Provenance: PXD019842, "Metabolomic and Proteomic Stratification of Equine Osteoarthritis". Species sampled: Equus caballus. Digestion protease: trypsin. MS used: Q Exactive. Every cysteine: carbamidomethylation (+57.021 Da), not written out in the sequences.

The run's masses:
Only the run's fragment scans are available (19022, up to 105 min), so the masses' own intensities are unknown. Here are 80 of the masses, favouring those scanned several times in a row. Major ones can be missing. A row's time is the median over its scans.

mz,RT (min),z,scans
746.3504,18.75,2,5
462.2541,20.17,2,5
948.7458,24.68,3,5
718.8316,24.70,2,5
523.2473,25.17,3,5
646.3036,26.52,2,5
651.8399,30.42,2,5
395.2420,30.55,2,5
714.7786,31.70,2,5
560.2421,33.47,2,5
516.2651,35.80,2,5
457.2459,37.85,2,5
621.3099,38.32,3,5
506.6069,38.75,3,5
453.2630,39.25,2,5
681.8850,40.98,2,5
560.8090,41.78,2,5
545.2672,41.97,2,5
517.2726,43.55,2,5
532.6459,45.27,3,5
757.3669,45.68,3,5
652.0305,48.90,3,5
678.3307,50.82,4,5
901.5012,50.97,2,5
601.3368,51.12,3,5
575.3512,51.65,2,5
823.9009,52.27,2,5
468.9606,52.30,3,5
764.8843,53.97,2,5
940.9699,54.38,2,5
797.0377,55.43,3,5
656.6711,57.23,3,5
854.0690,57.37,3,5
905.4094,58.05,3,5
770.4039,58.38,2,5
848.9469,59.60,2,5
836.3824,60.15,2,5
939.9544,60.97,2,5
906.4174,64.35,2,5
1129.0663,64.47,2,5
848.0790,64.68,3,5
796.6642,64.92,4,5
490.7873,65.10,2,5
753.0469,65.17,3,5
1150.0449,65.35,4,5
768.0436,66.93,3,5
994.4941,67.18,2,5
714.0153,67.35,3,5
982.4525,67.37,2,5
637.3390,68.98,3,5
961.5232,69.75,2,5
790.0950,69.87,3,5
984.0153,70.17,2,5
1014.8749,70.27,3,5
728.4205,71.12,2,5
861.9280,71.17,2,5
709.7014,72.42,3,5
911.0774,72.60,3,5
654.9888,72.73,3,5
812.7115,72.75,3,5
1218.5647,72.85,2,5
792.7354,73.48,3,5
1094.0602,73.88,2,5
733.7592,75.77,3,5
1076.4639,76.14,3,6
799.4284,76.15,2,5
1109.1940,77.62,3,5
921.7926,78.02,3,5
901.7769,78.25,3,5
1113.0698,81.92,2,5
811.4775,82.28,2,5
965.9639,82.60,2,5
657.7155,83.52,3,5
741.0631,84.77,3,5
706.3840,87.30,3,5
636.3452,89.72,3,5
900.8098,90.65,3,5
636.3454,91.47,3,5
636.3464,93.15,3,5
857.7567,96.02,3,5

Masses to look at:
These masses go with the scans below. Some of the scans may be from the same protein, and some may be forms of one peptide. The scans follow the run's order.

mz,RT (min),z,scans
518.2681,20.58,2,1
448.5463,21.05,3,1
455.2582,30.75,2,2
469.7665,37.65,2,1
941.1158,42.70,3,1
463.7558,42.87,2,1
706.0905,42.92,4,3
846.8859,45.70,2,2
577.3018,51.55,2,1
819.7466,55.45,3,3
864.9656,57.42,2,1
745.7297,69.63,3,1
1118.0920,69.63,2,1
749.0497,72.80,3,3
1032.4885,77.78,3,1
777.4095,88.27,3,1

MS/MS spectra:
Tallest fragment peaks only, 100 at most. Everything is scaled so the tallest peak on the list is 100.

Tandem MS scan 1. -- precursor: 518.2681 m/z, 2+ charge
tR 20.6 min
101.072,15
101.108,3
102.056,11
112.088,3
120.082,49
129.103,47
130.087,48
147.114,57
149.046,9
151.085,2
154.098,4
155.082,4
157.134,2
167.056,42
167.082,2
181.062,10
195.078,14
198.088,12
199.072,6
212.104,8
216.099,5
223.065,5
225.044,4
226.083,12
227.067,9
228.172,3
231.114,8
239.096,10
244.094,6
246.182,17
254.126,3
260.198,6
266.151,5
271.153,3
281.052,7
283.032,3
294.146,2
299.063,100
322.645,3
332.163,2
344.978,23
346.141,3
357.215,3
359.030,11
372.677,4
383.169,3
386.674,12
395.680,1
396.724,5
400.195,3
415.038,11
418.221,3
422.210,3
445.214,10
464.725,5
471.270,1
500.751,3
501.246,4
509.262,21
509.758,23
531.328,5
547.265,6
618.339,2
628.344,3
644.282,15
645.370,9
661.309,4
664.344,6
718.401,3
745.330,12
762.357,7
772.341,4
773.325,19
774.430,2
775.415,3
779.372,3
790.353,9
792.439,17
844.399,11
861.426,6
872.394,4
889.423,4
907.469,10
Top hit: QDFNREVK
Assignment confidence: 0.99
Peak identities: 101.072 is a1, 101.108 is immonium K, 102.056 is immonium E, 112.088 is immonium R-NH3, 120.082 is immonium F, 129.103 is y1-H2O, 130.087 is y1-NH3, 147.114 is y1, 216.099 is a2, 226.083 is b2-H2O, 227.067 is b2-NH3, 228.172 is y2-H2O, 244.094 is b2, 246.182 is y2, 271.153 is internal NR, 322.645 is b5-NH3^2+, 357.215 is y3-H2O, 386.674 is b6-H2O^2+, 395.680 is b6^2+, 396.724 is y6^2+, 400.195 is internal NRE, 418.221 is internal FNR, 445.214 is b7^2+, 509.262 is parent-H2O^2+, 509.758 is parent-NH3^2+, 531.328 is y4, 547.265 is internal FNRE, 628.344 is y5-NH3, 644.282 is b5-NH3, 645.370 is y5, 661.309 is b5, 762.357 is a6, 772.341 is b6-H2O, 773.325 is b6-NH3, 774.430 is y6-H2O, 775.415 is y6-NH3, 790.353 is b6, 792.439 is y6, 861.426 is a7, 872.394 is b7-NH3, 889.423 is b7, 907.469 is y7

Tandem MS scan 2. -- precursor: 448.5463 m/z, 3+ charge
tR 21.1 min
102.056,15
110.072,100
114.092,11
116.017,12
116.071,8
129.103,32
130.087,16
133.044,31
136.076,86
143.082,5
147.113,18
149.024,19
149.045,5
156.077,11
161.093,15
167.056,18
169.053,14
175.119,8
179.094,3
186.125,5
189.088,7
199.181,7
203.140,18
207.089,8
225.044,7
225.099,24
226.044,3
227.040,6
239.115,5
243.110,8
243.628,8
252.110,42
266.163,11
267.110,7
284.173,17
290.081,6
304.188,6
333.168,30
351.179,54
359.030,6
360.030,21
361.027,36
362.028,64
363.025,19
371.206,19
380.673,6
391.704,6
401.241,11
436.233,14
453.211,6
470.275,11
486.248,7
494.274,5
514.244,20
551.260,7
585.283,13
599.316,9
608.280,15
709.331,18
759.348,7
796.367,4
Top hit: HNVYACEVSHK
Assignment confidence: 0.99
Peak identities: 102.056 is immonium E, 110.072 is immonium H, 129.103 is y1-H2O, 130.087 is y1-NH3, 133.044 is immonium C(cam), 136.076 is immonium Y, 147.113 is y1, 207.089 is internal SH-H2O, 225.099 is internal SH, 252.110 is b2, 266.163 is y2-H2O, 284.173 is y2, 290.081 is internal CE, 333.168 is b3-H2O, 351.179 is b3, 371.206 is y3, 453.211 is internal EVSH, 470.275 is y4, 486.248 is a4, 514.244 is b4, 585.283 is b5, 599.316 is y5, 759.348 is y6

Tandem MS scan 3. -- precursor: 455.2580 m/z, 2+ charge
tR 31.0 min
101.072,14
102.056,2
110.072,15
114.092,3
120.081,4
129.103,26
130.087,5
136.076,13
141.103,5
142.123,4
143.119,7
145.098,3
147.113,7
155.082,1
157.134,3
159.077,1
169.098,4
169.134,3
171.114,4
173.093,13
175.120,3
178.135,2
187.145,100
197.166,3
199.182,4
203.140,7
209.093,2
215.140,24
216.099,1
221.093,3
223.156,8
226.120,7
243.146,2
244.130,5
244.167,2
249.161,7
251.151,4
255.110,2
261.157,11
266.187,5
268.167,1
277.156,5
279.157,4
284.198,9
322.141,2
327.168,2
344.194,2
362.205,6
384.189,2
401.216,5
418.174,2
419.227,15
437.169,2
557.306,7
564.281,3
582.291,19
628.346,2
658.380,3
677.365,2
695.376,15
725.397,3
Top hit: TLIYGTNK
Assignment confidence: 0.98
Peak identities: 129.103 is y1-H2O, 130.087 is y1-NH3, 136.076 is immonium Y, 147.113 is y1, 159.077 is internal GT, 187.145 is a2, 215.140 is b2, 216.099 is internal TN, 221.093 is internal YG, 243.146 is y2-H2O, 244.130 is y2-NH3, 249.161 is internal IY-CO, 261.157 is y2, 277.156 is internal IY, 322.141 is internal YGT, 344.194 is y3-H2O, 362.205 is y3, 401.216 is y4-H2O, 419.227 is y4, 564.281 is y5-H2O, 582.291 is y5, 677.365 is y6-H2O, 695.376 is y6

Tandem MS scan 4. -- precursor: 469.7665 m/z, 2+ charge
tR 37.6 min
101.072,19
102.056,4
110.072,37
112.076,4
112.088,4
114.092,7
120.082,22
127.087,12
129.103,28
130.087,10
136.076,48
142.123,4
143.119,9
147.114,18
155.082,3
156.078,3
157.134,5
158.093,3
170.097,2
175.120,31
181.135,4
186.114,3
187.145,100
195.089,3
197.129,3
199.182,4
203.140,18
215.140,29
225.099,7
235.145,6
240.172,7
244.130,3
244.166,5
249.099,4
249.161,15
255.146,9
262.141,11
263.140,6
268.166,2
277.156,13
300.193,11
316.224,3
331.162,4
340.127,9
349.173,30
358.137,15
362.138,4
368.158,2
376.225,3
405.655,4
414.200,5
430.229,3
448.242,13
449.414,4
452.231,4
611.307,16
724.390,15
Top hit: TLIYVSDK
Assignment confidence: 0.99
Peak identities: 129.103 is y1-H2O, 130.087 is y1-NH3, 136.076 is immonium Y, 147.114 is y1, 187.145 is a2, 197.129 is b2-H2O, 215.140 is b2, 235.145 is internal YV-CO, 244.130 is y2-H2O, 249.161 is internal IY-CO, 262.141 is y2, 263.140 is internal YV, 277.156 is internal IY, 331.162 is y3-H2O, 349.173 is y3, 376.225 is internal IYV, 430.229 is y4-H2O, 448.242 is y4, 611.307 is y5, 724.390 is y6

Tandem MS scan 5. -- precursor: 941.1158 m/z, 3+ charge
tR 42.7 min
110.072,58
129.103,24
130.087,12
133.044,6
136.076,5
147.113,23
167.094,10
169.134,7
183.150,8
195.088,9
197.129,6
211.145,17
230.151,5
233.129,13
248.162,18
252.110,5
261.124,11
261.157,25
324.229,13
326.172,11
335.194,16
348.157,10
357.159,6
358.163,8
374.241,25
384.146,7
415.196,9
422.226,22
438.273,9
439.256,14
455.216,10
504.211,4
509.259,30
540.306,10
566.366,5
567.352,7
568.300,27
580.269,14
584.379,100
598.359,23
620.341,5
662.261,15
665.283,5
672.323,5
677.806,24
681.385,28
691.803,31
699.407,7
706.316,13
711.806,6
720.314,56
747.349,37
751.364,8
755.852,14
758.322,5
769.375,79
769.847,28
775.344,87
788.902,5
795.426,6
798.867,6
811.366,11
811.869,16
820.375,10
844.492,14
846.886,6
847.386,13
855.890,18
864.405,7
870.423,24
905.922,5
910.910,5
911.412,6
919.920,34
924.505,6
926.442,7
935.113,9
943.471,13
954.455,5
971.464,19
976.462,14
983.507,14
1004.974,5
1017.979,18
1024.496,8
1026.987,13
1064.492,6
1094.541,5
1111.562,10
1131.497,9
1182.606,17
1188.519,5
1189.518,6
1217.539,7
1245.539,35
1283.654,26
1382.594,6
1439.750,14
Top hit: REECSIPVCGGHGVTAQLTPYSSSTK
Assignment confidence: 0.99
Peak identities: 110.072 is immonium H, 129.103 is y1-H2O, 130.087 is y1-NH3, 133.044 is immonium C(cam), 136.076 is immonium Y, 147.113 is y1, 167.094 is internal GH-CO, 169.134 is internal PV-CO, 183.150 is internal IP-CO, 195.088 is internal GH, 197.129 is internal PV, 211.145 is internal IP, 230.151 is y2-H2O, 233.129 is internal PY-CO, 248.162 is y2, 252.110 is internal GGH, 261.124 is internal PY, 335.194 is y3, 348.157 is internal PYS, 357.159 is internal PVC, 415.196 is b3, 422.226 is y4, 509.259 is y5, 662.261 is b5, 672.323 is y6, 691.803 is b12^2+, 711.806 is b13-NH3^2+, 720.314 is b13^2+, 747.349 is a6, 751.364 is y7-H2O, 758.322 is b6-NH3, 769.375 is y7, 769.847 is b14^2+, 775.344 is b6, 788.902 is y15^2+, 811.366 is b15-H2O^2+, 811.869 is b15-H2O^2+ 13C, 820.375 is b15^2+, 846.886 is b16-H2O^2+, 847.386 is b16-NH3^2+, 855.890 is b16^2+, 870.423 is y8, 910.910 is b17-H2O^2+, 911.412 is b17-NH3^2+, 919.920 is b17^2+, 935.113 is parent-H2O^3+, 943.471 is a8, 971.464 is b8, 976.462 is b18^2+, 983.507 is y9, 1017.979 is b19-H2O^2+, 1026.987 is b19^2+, 1094.541 is y10-NH3, 1111.562 is y10, 1131.497 is b9, 1182.606 is y11, 1188.519 is b10, 1189.518 is b10 13C, 1217.539 is a11, 1245.539 is b11, 1283.654 is y12, 1382.594 is b12, 1439.750 is y14

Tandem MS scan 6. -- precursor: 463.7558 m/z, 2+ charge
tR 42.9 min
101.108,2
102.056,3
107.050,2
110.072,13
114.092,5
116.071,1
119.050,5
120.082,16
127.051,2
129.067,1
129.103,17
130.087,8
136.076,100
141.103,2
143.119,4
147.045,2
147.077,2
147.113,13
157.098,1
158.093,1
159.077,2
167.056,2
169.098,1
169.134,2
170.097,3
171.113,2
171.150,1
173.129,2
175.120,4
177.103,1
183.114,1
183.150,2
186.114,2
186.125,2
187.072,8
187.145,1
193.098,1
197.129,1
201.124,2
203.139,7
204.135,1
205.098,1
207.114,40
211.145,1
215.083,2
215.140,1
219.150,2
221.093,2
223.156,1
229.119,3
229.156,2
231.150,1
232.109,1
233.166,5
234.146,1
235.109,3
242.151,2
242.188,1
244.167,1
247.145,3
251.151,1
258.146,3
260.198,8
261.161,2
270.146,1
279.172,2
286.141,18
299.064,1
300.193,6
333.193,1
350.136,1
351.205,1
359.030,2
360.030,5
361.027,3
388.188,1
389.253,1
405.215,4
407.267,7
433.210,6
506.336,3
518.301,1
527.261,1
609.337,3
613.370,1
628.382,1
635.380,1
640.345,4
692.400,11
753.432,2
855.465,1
Top hit: AYGEVFIK
Assignment confidence: 0.99
Peak identities: 101.108 is immonium K, 102.056 is immonium E, 120.082 is immonium F, 129.103 is y1-H2O, 130.087 is y1-NH3, 136.076 is immonium Y, 147.113 is y1, 159.077 is internal GE-CO, 187.072 is internal GE, 193.098 is internal YG-CO, 201.124 is internal EV-CO, 207.114 is a2, 219.150 is internal VF-CO, 221.093 is internal YG, 229.119 is internal EV, 233.166 is internal FI-CO, 235.109 is b2, 242.188 is y2-H2O, 247.145 is internal VF, 260.198 is y2, 261.161 is internal FI, 286.141 is internal GEV, 350.136 is internal YGE, 389.253 is y3-H2O, 407.267 is y3, 433.210 is internal GEVF, 506.336 is y4, 635.380 is y5, 692.400 is y6, 855.465 is y7

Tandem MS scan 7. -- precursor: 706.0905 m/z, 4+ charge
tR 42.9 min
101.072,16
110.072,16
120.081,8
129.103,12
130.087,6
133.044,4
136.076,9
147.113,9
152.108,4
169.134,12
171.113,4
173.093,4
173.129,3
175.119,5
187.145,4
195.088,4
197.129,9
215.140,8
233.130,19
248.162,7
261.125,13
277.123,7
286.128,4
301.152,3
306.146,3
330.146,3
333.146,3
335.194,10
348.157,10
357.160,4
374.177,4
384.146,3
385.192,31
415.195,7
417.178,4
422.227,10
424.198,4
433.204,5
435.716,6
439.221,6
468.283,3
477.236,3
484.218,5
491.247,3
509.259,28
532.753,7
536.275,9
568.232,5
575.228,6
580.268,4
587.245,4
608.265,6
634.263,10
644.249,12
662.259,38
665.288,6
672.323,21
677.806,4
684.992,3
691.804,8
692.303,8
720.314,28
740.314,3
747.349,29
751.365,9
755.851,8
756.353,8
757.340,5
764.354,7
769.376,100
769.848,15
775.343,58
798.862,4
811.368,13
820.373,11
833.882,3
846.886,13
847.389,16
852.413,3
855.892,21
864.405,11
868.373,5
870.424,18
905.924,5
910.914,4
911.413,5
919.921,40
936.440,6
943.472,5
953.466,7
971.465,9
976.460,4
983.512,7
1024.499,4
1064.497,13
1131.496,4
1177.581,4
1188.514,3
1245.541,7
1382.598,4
Same neutral mass as scan 5, in a different charge state and at about the same time. Shared peaks include scan 5's y2, y3, y4, y5, y6, y7, y8 and y9.
Top hit: REECSIPVCGGHGVTAQLTPYSSSTK
Assignment confidence: 0.99
Peak identities: 101.072 is immonium Q, 110.072 is immonium H, 129.103 is y1-H2O, 130.087 is y1-NH3, 133.044 is immonium C(cam), 136.076 is immonium Y, 147.113 is y1, 169.134 is internal PV-CO, 173.093 is internal TA, 187.145 is internal LT-CO, 195.088 is internal GH, 197.129 is internal PV, 215.140 is internal LT, 233.130 is internal PY-CO, 248.162 is y2, 261.125 is internal PY, 301.152 is internal TAQ, 330.146 is internal PYS-H2O, 335.194 is y3, 348.157 is internal PYS, 357.160 is internal PVC, 385.192 is y7^2+, 415.195 is b3, 422.227 is y4, 435.716 is y8^2+, 477.236 is b8-H2O^2+, 491.247 is y5-H2O, 509.259 is y5, 575.228 is b4, 608.265 is internal PVCGGH, 634.263 is a5, 644.249 is b5-H2O, 662.259 is b5, 672.323 is y6, 684.992 is b19^3+, 691.804 is b12^2+, 692.303 is b12^2+ 13C, 720.314 is b13^2+, 747.349 is a6, 751.365 is y7-H2O, 757.340 is b6-H2O, 769.376 is y7, 769.848 is b14^2+, 775.343 is b6, 811.368 is b15-H2O^2+, 820.373 is b15^2+, 846.886 is b16-H2O^2+, 847.389 is b16-H2O^2+ 13C, 852.413 is y8-H2O, 855.892 is b16^2+, 870.424 is y8, 910.914 is b17-H2O^2+, 911.413 is b17-NH3^2+, 919.921 is b17^2+, 943.472 is a8, 971.465 is b8, 976.460 is b18^2+, 983.512 is y9, 1131.496 is b9, 1188.514 is b10, 1245.541 is b11, 1382.598 is b12

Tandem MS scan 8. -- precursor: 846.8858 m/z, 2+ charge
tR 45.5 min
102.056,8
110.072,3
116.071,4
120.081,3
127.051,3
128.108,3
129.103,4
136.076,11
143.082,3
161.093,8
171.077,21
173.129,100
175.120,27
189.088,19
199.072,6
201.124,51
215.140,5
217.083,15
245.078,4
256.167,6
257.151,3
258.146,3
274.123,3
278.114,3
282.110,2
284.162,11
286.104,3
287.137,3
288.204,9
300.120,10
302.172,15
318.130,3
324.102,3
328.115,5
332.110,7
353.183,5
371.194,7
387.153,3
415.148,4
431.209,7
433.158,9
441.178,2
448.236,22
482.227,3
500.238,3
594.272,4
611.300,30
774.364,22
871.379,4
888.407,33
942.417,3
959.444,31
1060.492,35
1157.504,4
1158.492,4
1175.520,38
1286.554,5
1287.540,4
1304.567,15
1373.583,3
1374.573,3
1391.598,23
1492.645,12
Top hit: SLTSEDSAVYFCARS
Assignment confidence: 0.90
Peak identities: 102.056 is immonium E, 120.081 is immonium F, 136.076 is immonium Y, 161.093 is internal TS-CO, 171.077 is internal TS-H2O, 173.129 is a2, 189.088 is internal TS, 199.072 is internal SE-H2O, 201.124 is b2, 215.140 is internal LT, 217.083 is internal SE, 245.078 is internal ED, 258.146 is internal SAV, 284.162 is b3-H2O, 300.120 is internal TSE-H2O, 302.172 is b3, 318.130 is internal TSE, 332.110 is internal SED, 371.194 is b4-H2O, 433.158 is internal TSED, 500.238 is b5-H2O, 1060.492 is y9, 1157.504 is y10-H2O, 1158.492 is y10-NH3, 1175.520 is y10, 1286.554 is y11-H2O, 1287.540 is y11-NH3, 1304.567 is y11, 1373.583 is y12-H2O, 1374.573 is y12-NH3, 1391.598 is y12, 1492.645 is y13

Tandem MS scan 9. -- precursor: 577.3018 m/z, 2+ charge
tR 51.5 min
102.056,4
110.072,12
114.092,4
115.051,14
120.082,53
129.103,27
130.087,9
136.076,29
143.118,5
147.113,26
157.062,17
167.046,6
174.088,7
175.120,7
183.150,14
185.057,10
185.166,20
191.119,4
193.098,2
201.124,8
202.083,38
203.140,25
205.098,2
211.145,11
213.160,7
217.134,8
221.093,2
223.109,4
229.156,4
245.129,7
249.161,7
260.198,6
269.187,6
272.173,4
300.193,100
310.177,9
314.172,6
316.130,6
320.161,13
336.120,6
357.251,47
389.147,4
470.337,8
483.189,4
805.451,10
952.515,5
Top hit: SNFGYDIPLK
Assignment confidence: 0.99
Peak identities: 120.082 is immonium F, 129.103 is y1-H2O, 130.087 is y1-NH3, 136.076 is immonium Y, 147.113 is y1, 174.088 is a2, 183.150 is internal IP-CO, 185.057 is b2-NH3, 193.098 is internal GY-CO, 202.083 is b2, 205.098 is internal FG, 211.145 is internal IP, 221.093 is internal GY, 260.198 is y2, 336.120 is internal GYD, 357.251 is y3, 389.147 is b4-NH3, 470.337 is y4, 483.189 is internal FGYD, 805.451 is y7, 952.515 is y8

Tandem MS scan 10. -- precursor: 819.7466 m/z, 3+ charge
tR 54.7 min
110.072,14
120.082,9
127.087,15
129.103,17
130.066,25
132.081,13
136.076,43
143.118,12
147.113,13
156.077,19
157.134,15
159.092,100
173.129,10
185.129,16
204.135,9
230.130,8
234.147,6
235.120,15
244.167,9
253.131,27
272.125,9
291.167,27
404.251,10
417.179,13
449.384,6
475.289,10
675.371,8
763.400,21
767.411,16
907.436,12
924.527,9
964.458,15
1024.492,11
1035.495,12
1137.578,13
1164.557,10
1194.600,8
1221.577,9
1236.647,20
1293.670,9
Top hit: none found

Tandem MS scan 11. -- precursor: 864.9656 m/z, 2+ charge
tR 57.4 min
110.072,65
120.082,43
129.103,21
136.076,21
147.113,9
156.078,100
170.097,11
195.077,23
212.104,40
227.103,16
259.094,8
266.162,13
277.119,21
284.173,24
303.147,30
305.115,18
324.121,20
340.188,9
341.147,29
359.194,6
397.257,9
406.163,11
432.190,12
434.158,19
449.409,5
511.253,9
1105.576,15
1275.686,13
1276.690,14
Top hit: NPELGLAQGSFAFIHK
Assignment confidence: 0.99
Peak identities: 110.072 is immonium H, 120.082 is immonium F, 129.103 is y1-H2O, 147.113 is y1, 195.077 is b2-NH3, 212.104 is b2, 227.103 is internal PE, 266.162 is y2-H2O, 284.173 is y2, 324.121 is b3-NH3, 340.188 is internal PEL, 341.147 is b3, 397.257 is y3, 511.253 is b5, 1105.576 is y10, 1275.686 is y12, 1276.690 is y12 13C

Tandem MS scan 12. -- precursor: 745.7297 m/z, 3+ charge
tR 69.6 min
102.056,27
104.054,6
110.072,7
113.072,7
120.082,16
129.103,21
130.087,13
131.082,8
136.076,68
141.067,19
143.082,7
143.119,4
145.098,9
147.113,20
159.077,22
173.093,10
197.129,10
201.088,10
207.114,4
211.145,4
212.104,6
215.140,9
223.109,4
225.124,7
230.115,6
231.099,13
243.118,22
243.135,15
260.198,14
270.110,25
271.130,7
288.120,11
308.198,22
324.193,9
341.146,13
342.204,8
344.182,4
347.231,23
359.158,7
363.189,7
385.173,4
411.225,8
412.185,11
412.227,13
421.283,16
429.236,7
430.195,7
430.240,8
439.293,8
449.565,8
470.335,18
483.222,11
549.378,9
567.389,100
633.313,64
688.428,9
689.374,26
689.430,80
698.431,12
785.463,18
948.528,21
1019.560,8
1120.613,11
Top hit: GTEAAAGTLTEITAYSMPPIIK
Assignment confidence: 0.99
Peak identities: 102.056 is immonium E, 104.054 is immonium M, 129.103 is y1-H2O, 130.087 is y1-NH3, 131.082 is a2, 136.076 is immonium Y, 141.067 is b2-H2O, 143.082 is internal AA, 145.098 is internal TA-CO, 147.113 is y1, 159.077 is b2, 173.093 is internal TA, 197.129 is internal TL-H2O, 201.088 is internal EA, 211.145 is internal PI, 212.104 is internal AGT-H2O, 215.140 is internal TL, 225.124 is internal EI-H2O, 230.115 is internal AGT, 231.099 is internal TE, 243.135 is internal EI, 260.198 is y2, 270.110 is b3-H2O, 288.120 is b3, 308.198 is internal PPI, 341.146 is b4-H2O, 344.182 is internal LTE, 359.158 is b4, 412.185 is b5-H2O, 421.283 is internal PPII, 430.195 is b5, 470.335 is y4, 483.222 is b6-H2O, 567.389 is y5, 698.431 is y6, 785.463 is y7, 948.528 is y8, 1019.560 is y9, 1120.613 is y10

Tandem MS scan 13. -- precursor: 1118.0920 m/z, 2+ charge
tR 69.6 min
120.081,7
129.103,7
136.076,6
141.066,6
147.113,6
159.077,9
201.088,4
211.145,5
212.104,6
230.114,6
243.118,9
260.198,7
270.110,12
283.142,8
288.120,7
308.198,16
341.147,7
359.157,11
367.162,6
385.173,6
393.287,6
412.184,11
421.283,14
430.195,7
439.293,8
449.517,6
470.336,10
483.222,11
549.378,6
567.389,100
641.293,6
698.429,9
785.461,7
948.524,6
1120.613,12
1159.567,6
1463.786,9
Same neutral mass as scan 12, at another charge and at about the same time. Shared peaks include scan 12's y1, y2, y4, y5, y6, y7, y8 and y10.
Top hit: GTEAAAGTLTEITAYSMPPIIK
Assignment confidence: 0.99
Peak identities: 129.103 is y1-H2O, 136.076 is immonium Y, 141.066 is b2-H2O, 147.113 is y1, 159.077 is b2, 201.088 is internal EA, 211.145 is internal PI, 212.104 is internal AGT-H2O, 230.114 is internal AGT, 260.198 is y2, 270.110 is b3-H2O, 288.120 is b3, 308.198 is internal PPI, 341.147 is b4-H2O, 359.157 is b4, 412.184 is b5-H2O, 421.283 is internal PPII, 430.195 is b5, 470.336 is y4, 483.222 is b6-H2O, 567.389 is y5, 641.293 is b8-H2O, 698.429 is y6, 785.461 is y7, 948.524 is y8, 1120.613 is y10, 1463.786 is y13

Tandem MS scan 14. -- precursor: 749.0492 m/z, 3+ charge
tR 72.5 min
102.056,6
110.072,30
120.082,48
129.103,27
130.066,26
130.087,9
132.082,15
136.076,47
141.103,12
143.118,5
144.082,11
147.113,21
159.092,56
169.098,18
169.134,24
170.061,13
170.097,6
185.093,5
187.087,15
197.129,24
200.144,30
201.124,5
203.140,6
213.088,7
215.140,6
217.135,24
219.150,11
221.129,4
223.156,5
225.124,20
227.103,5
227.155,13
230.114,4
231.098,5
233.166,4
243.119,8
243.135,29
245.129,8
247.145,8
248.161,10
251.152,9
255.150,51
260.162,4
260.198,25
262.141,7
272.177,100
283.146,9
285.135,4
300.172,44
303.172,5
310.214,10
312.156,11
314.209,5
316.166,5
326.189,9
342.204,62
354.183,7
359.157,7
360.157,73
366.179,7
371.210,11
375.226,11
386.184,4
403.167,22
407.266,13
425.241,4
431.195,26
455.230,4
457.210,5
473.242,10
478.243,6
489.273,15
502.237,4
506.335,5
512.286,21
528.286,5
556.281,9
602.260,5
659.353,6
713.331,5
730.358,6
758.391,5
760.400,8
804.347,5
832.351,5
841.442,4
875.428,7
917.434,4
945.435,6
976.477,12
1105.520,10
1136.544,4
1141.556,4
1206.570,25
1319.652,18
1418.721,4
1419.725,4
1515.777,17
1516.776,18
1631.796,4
Top hit: WLAPFDPVLTETDTFHLDK
Assignment confidence: 0.99
Peak identities: 102.056 is immonium E, 110.072 is immonium H, 120.082 is immonium F, 129.103 is y1-H2O, 130.087 is y1-NH3, 147.113 is y1, 159.092 is immonium W, 262.141 is y2, 272.177 is a2, 300.172 is b2, 310.214 is internal PVL, 312.156 is internal DPV, 314.209 is internal VLT, 316.166 is internal APF, 360.157 is internal PFD, 366.179 is internal HLD, 371.210 is b3, 375.226 is y3, 386.184 is internal TFH, 425.241 is internal DPVL, 431.195 is internal APFD, 457.210 is internal PFDP, 512.286 is y4, 556.281 is internal PFDPV, 659.353 is y5, 730.358 is b6, 758.391 is y13^2+, 760.400 is y6, 875.428 is y7, 976.477 is y8, 1105.520 is y9, 1206.570 is y10, 1319.652 is y11, 1418.721 is y12, 1419.725 is y12 13C, 1515.777 is y13, 1516.776 is y13 13C

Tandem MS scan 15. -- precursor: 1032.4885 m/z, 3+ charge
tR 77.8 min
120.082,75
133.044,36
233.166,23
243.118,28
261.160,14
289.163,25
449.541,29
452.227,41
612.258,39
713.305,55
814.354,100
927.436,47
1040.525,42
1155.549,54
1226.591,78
Top hit: LFCGGPVSSATFLESCGVADLITTCYGGR
Assignment confidence: 0.90
Peak identities: 120.082 is immonium F, 133.044 is immonium C(cam), 233.166 is a2, 261.160 is b2, 289.163 is y3, 452.227 is y4, 612.258 is y5, 713.305 is y6, 814.354 is y7, 927.436 is y8, 1040.525 is y9, 1155.549 is y10, 1226.591 is y11

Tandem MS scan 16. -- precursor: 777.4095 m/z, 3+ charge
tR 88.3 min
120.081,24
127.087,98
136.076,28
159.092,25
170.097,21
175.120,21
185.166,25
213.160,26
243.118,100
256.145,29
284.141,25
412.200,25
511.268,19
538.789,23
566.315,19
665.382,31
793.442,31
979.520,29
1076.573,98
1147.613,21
Top hit: IVEGWDAELGLAPWQVMIFR
Assignment confidence: 0.90
Peak identities: 120.081 is immonium F, 159.092 is immonium W, 175.120 is y1, 185.166 is a2, 213.160 is b2, 256.145 is internal PW-CO, 284.141 is internal PW, 412.200 is internal PWQ, 511.268 is internal PWQV, 538.789 is y8^2+, 566.315 is y4, 665.382 is y5, 793.442 is y6, 979.520 is y7, 1076.573 is y8, 1147.613 is y9

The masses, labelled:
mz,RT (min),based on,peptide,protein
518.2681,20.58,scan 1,QDFNREVK,Prothrombin (F7BFJ1)
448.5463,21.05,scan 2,HNVYACEVSHK,Ig-like domain-containing protein (A0A3Q2LJM7)
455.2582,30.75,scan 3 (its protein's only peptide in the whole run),TLIYGTNK,IGL (rests on one peptide)
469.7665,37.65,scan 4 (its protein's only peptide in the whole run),TLIYVSDK,IGL (rests on one peptide)
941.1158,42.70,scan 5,REECSIPVCGGHGVTAQLTPYSSSTK,Prothrombin (F7BFJ1)
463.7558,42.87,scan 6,AYGEVFIK,CRP
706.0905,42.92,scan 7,REECSIPVCGGHGVTAQLTPYSSSTK,Prothrombin (F7BFJ1)
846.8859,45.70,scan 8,SLTSEDSAVYFCARS,-
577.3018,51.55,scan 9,SNFGYDIPLK,PSMA3
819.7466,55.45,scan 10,not assigned,-
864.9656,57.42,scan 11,NPELGLAQGSFAFIHK,SERPINA10
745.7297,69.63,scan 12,GTEAAAGTLTEITAYSMPPIIK,SERPINA10
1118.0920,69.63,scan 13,GTEAAAGTLTEITAYSMPPIIK,SERPINA10
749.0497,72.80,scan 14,WLAPFDPVLTETDTFHLDK,SERPINA10
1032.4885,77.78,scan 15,LFCGGPVSSATFLESCGVADLITTCYGGR,GPD1
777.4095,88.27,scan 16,IVEGWDAELGLAPWQVMIFR,Prothrombin (F7BFJ1)

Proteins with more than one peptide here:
- Scans 1, 5, 7 and 16: 3 peptides of Prothrombin (F2, F7BFJ1). These scans cover residues 179-204, 249-256 and 364-383 of its 622 residues.
- Scans 11, 12, 13 and 14: 3 peptides of Serpin family A member 10 (SERPINA10, A0A5F5Q4D2). These scans cover residues 187-202, 274-292 and 426-447 of its 476 residues.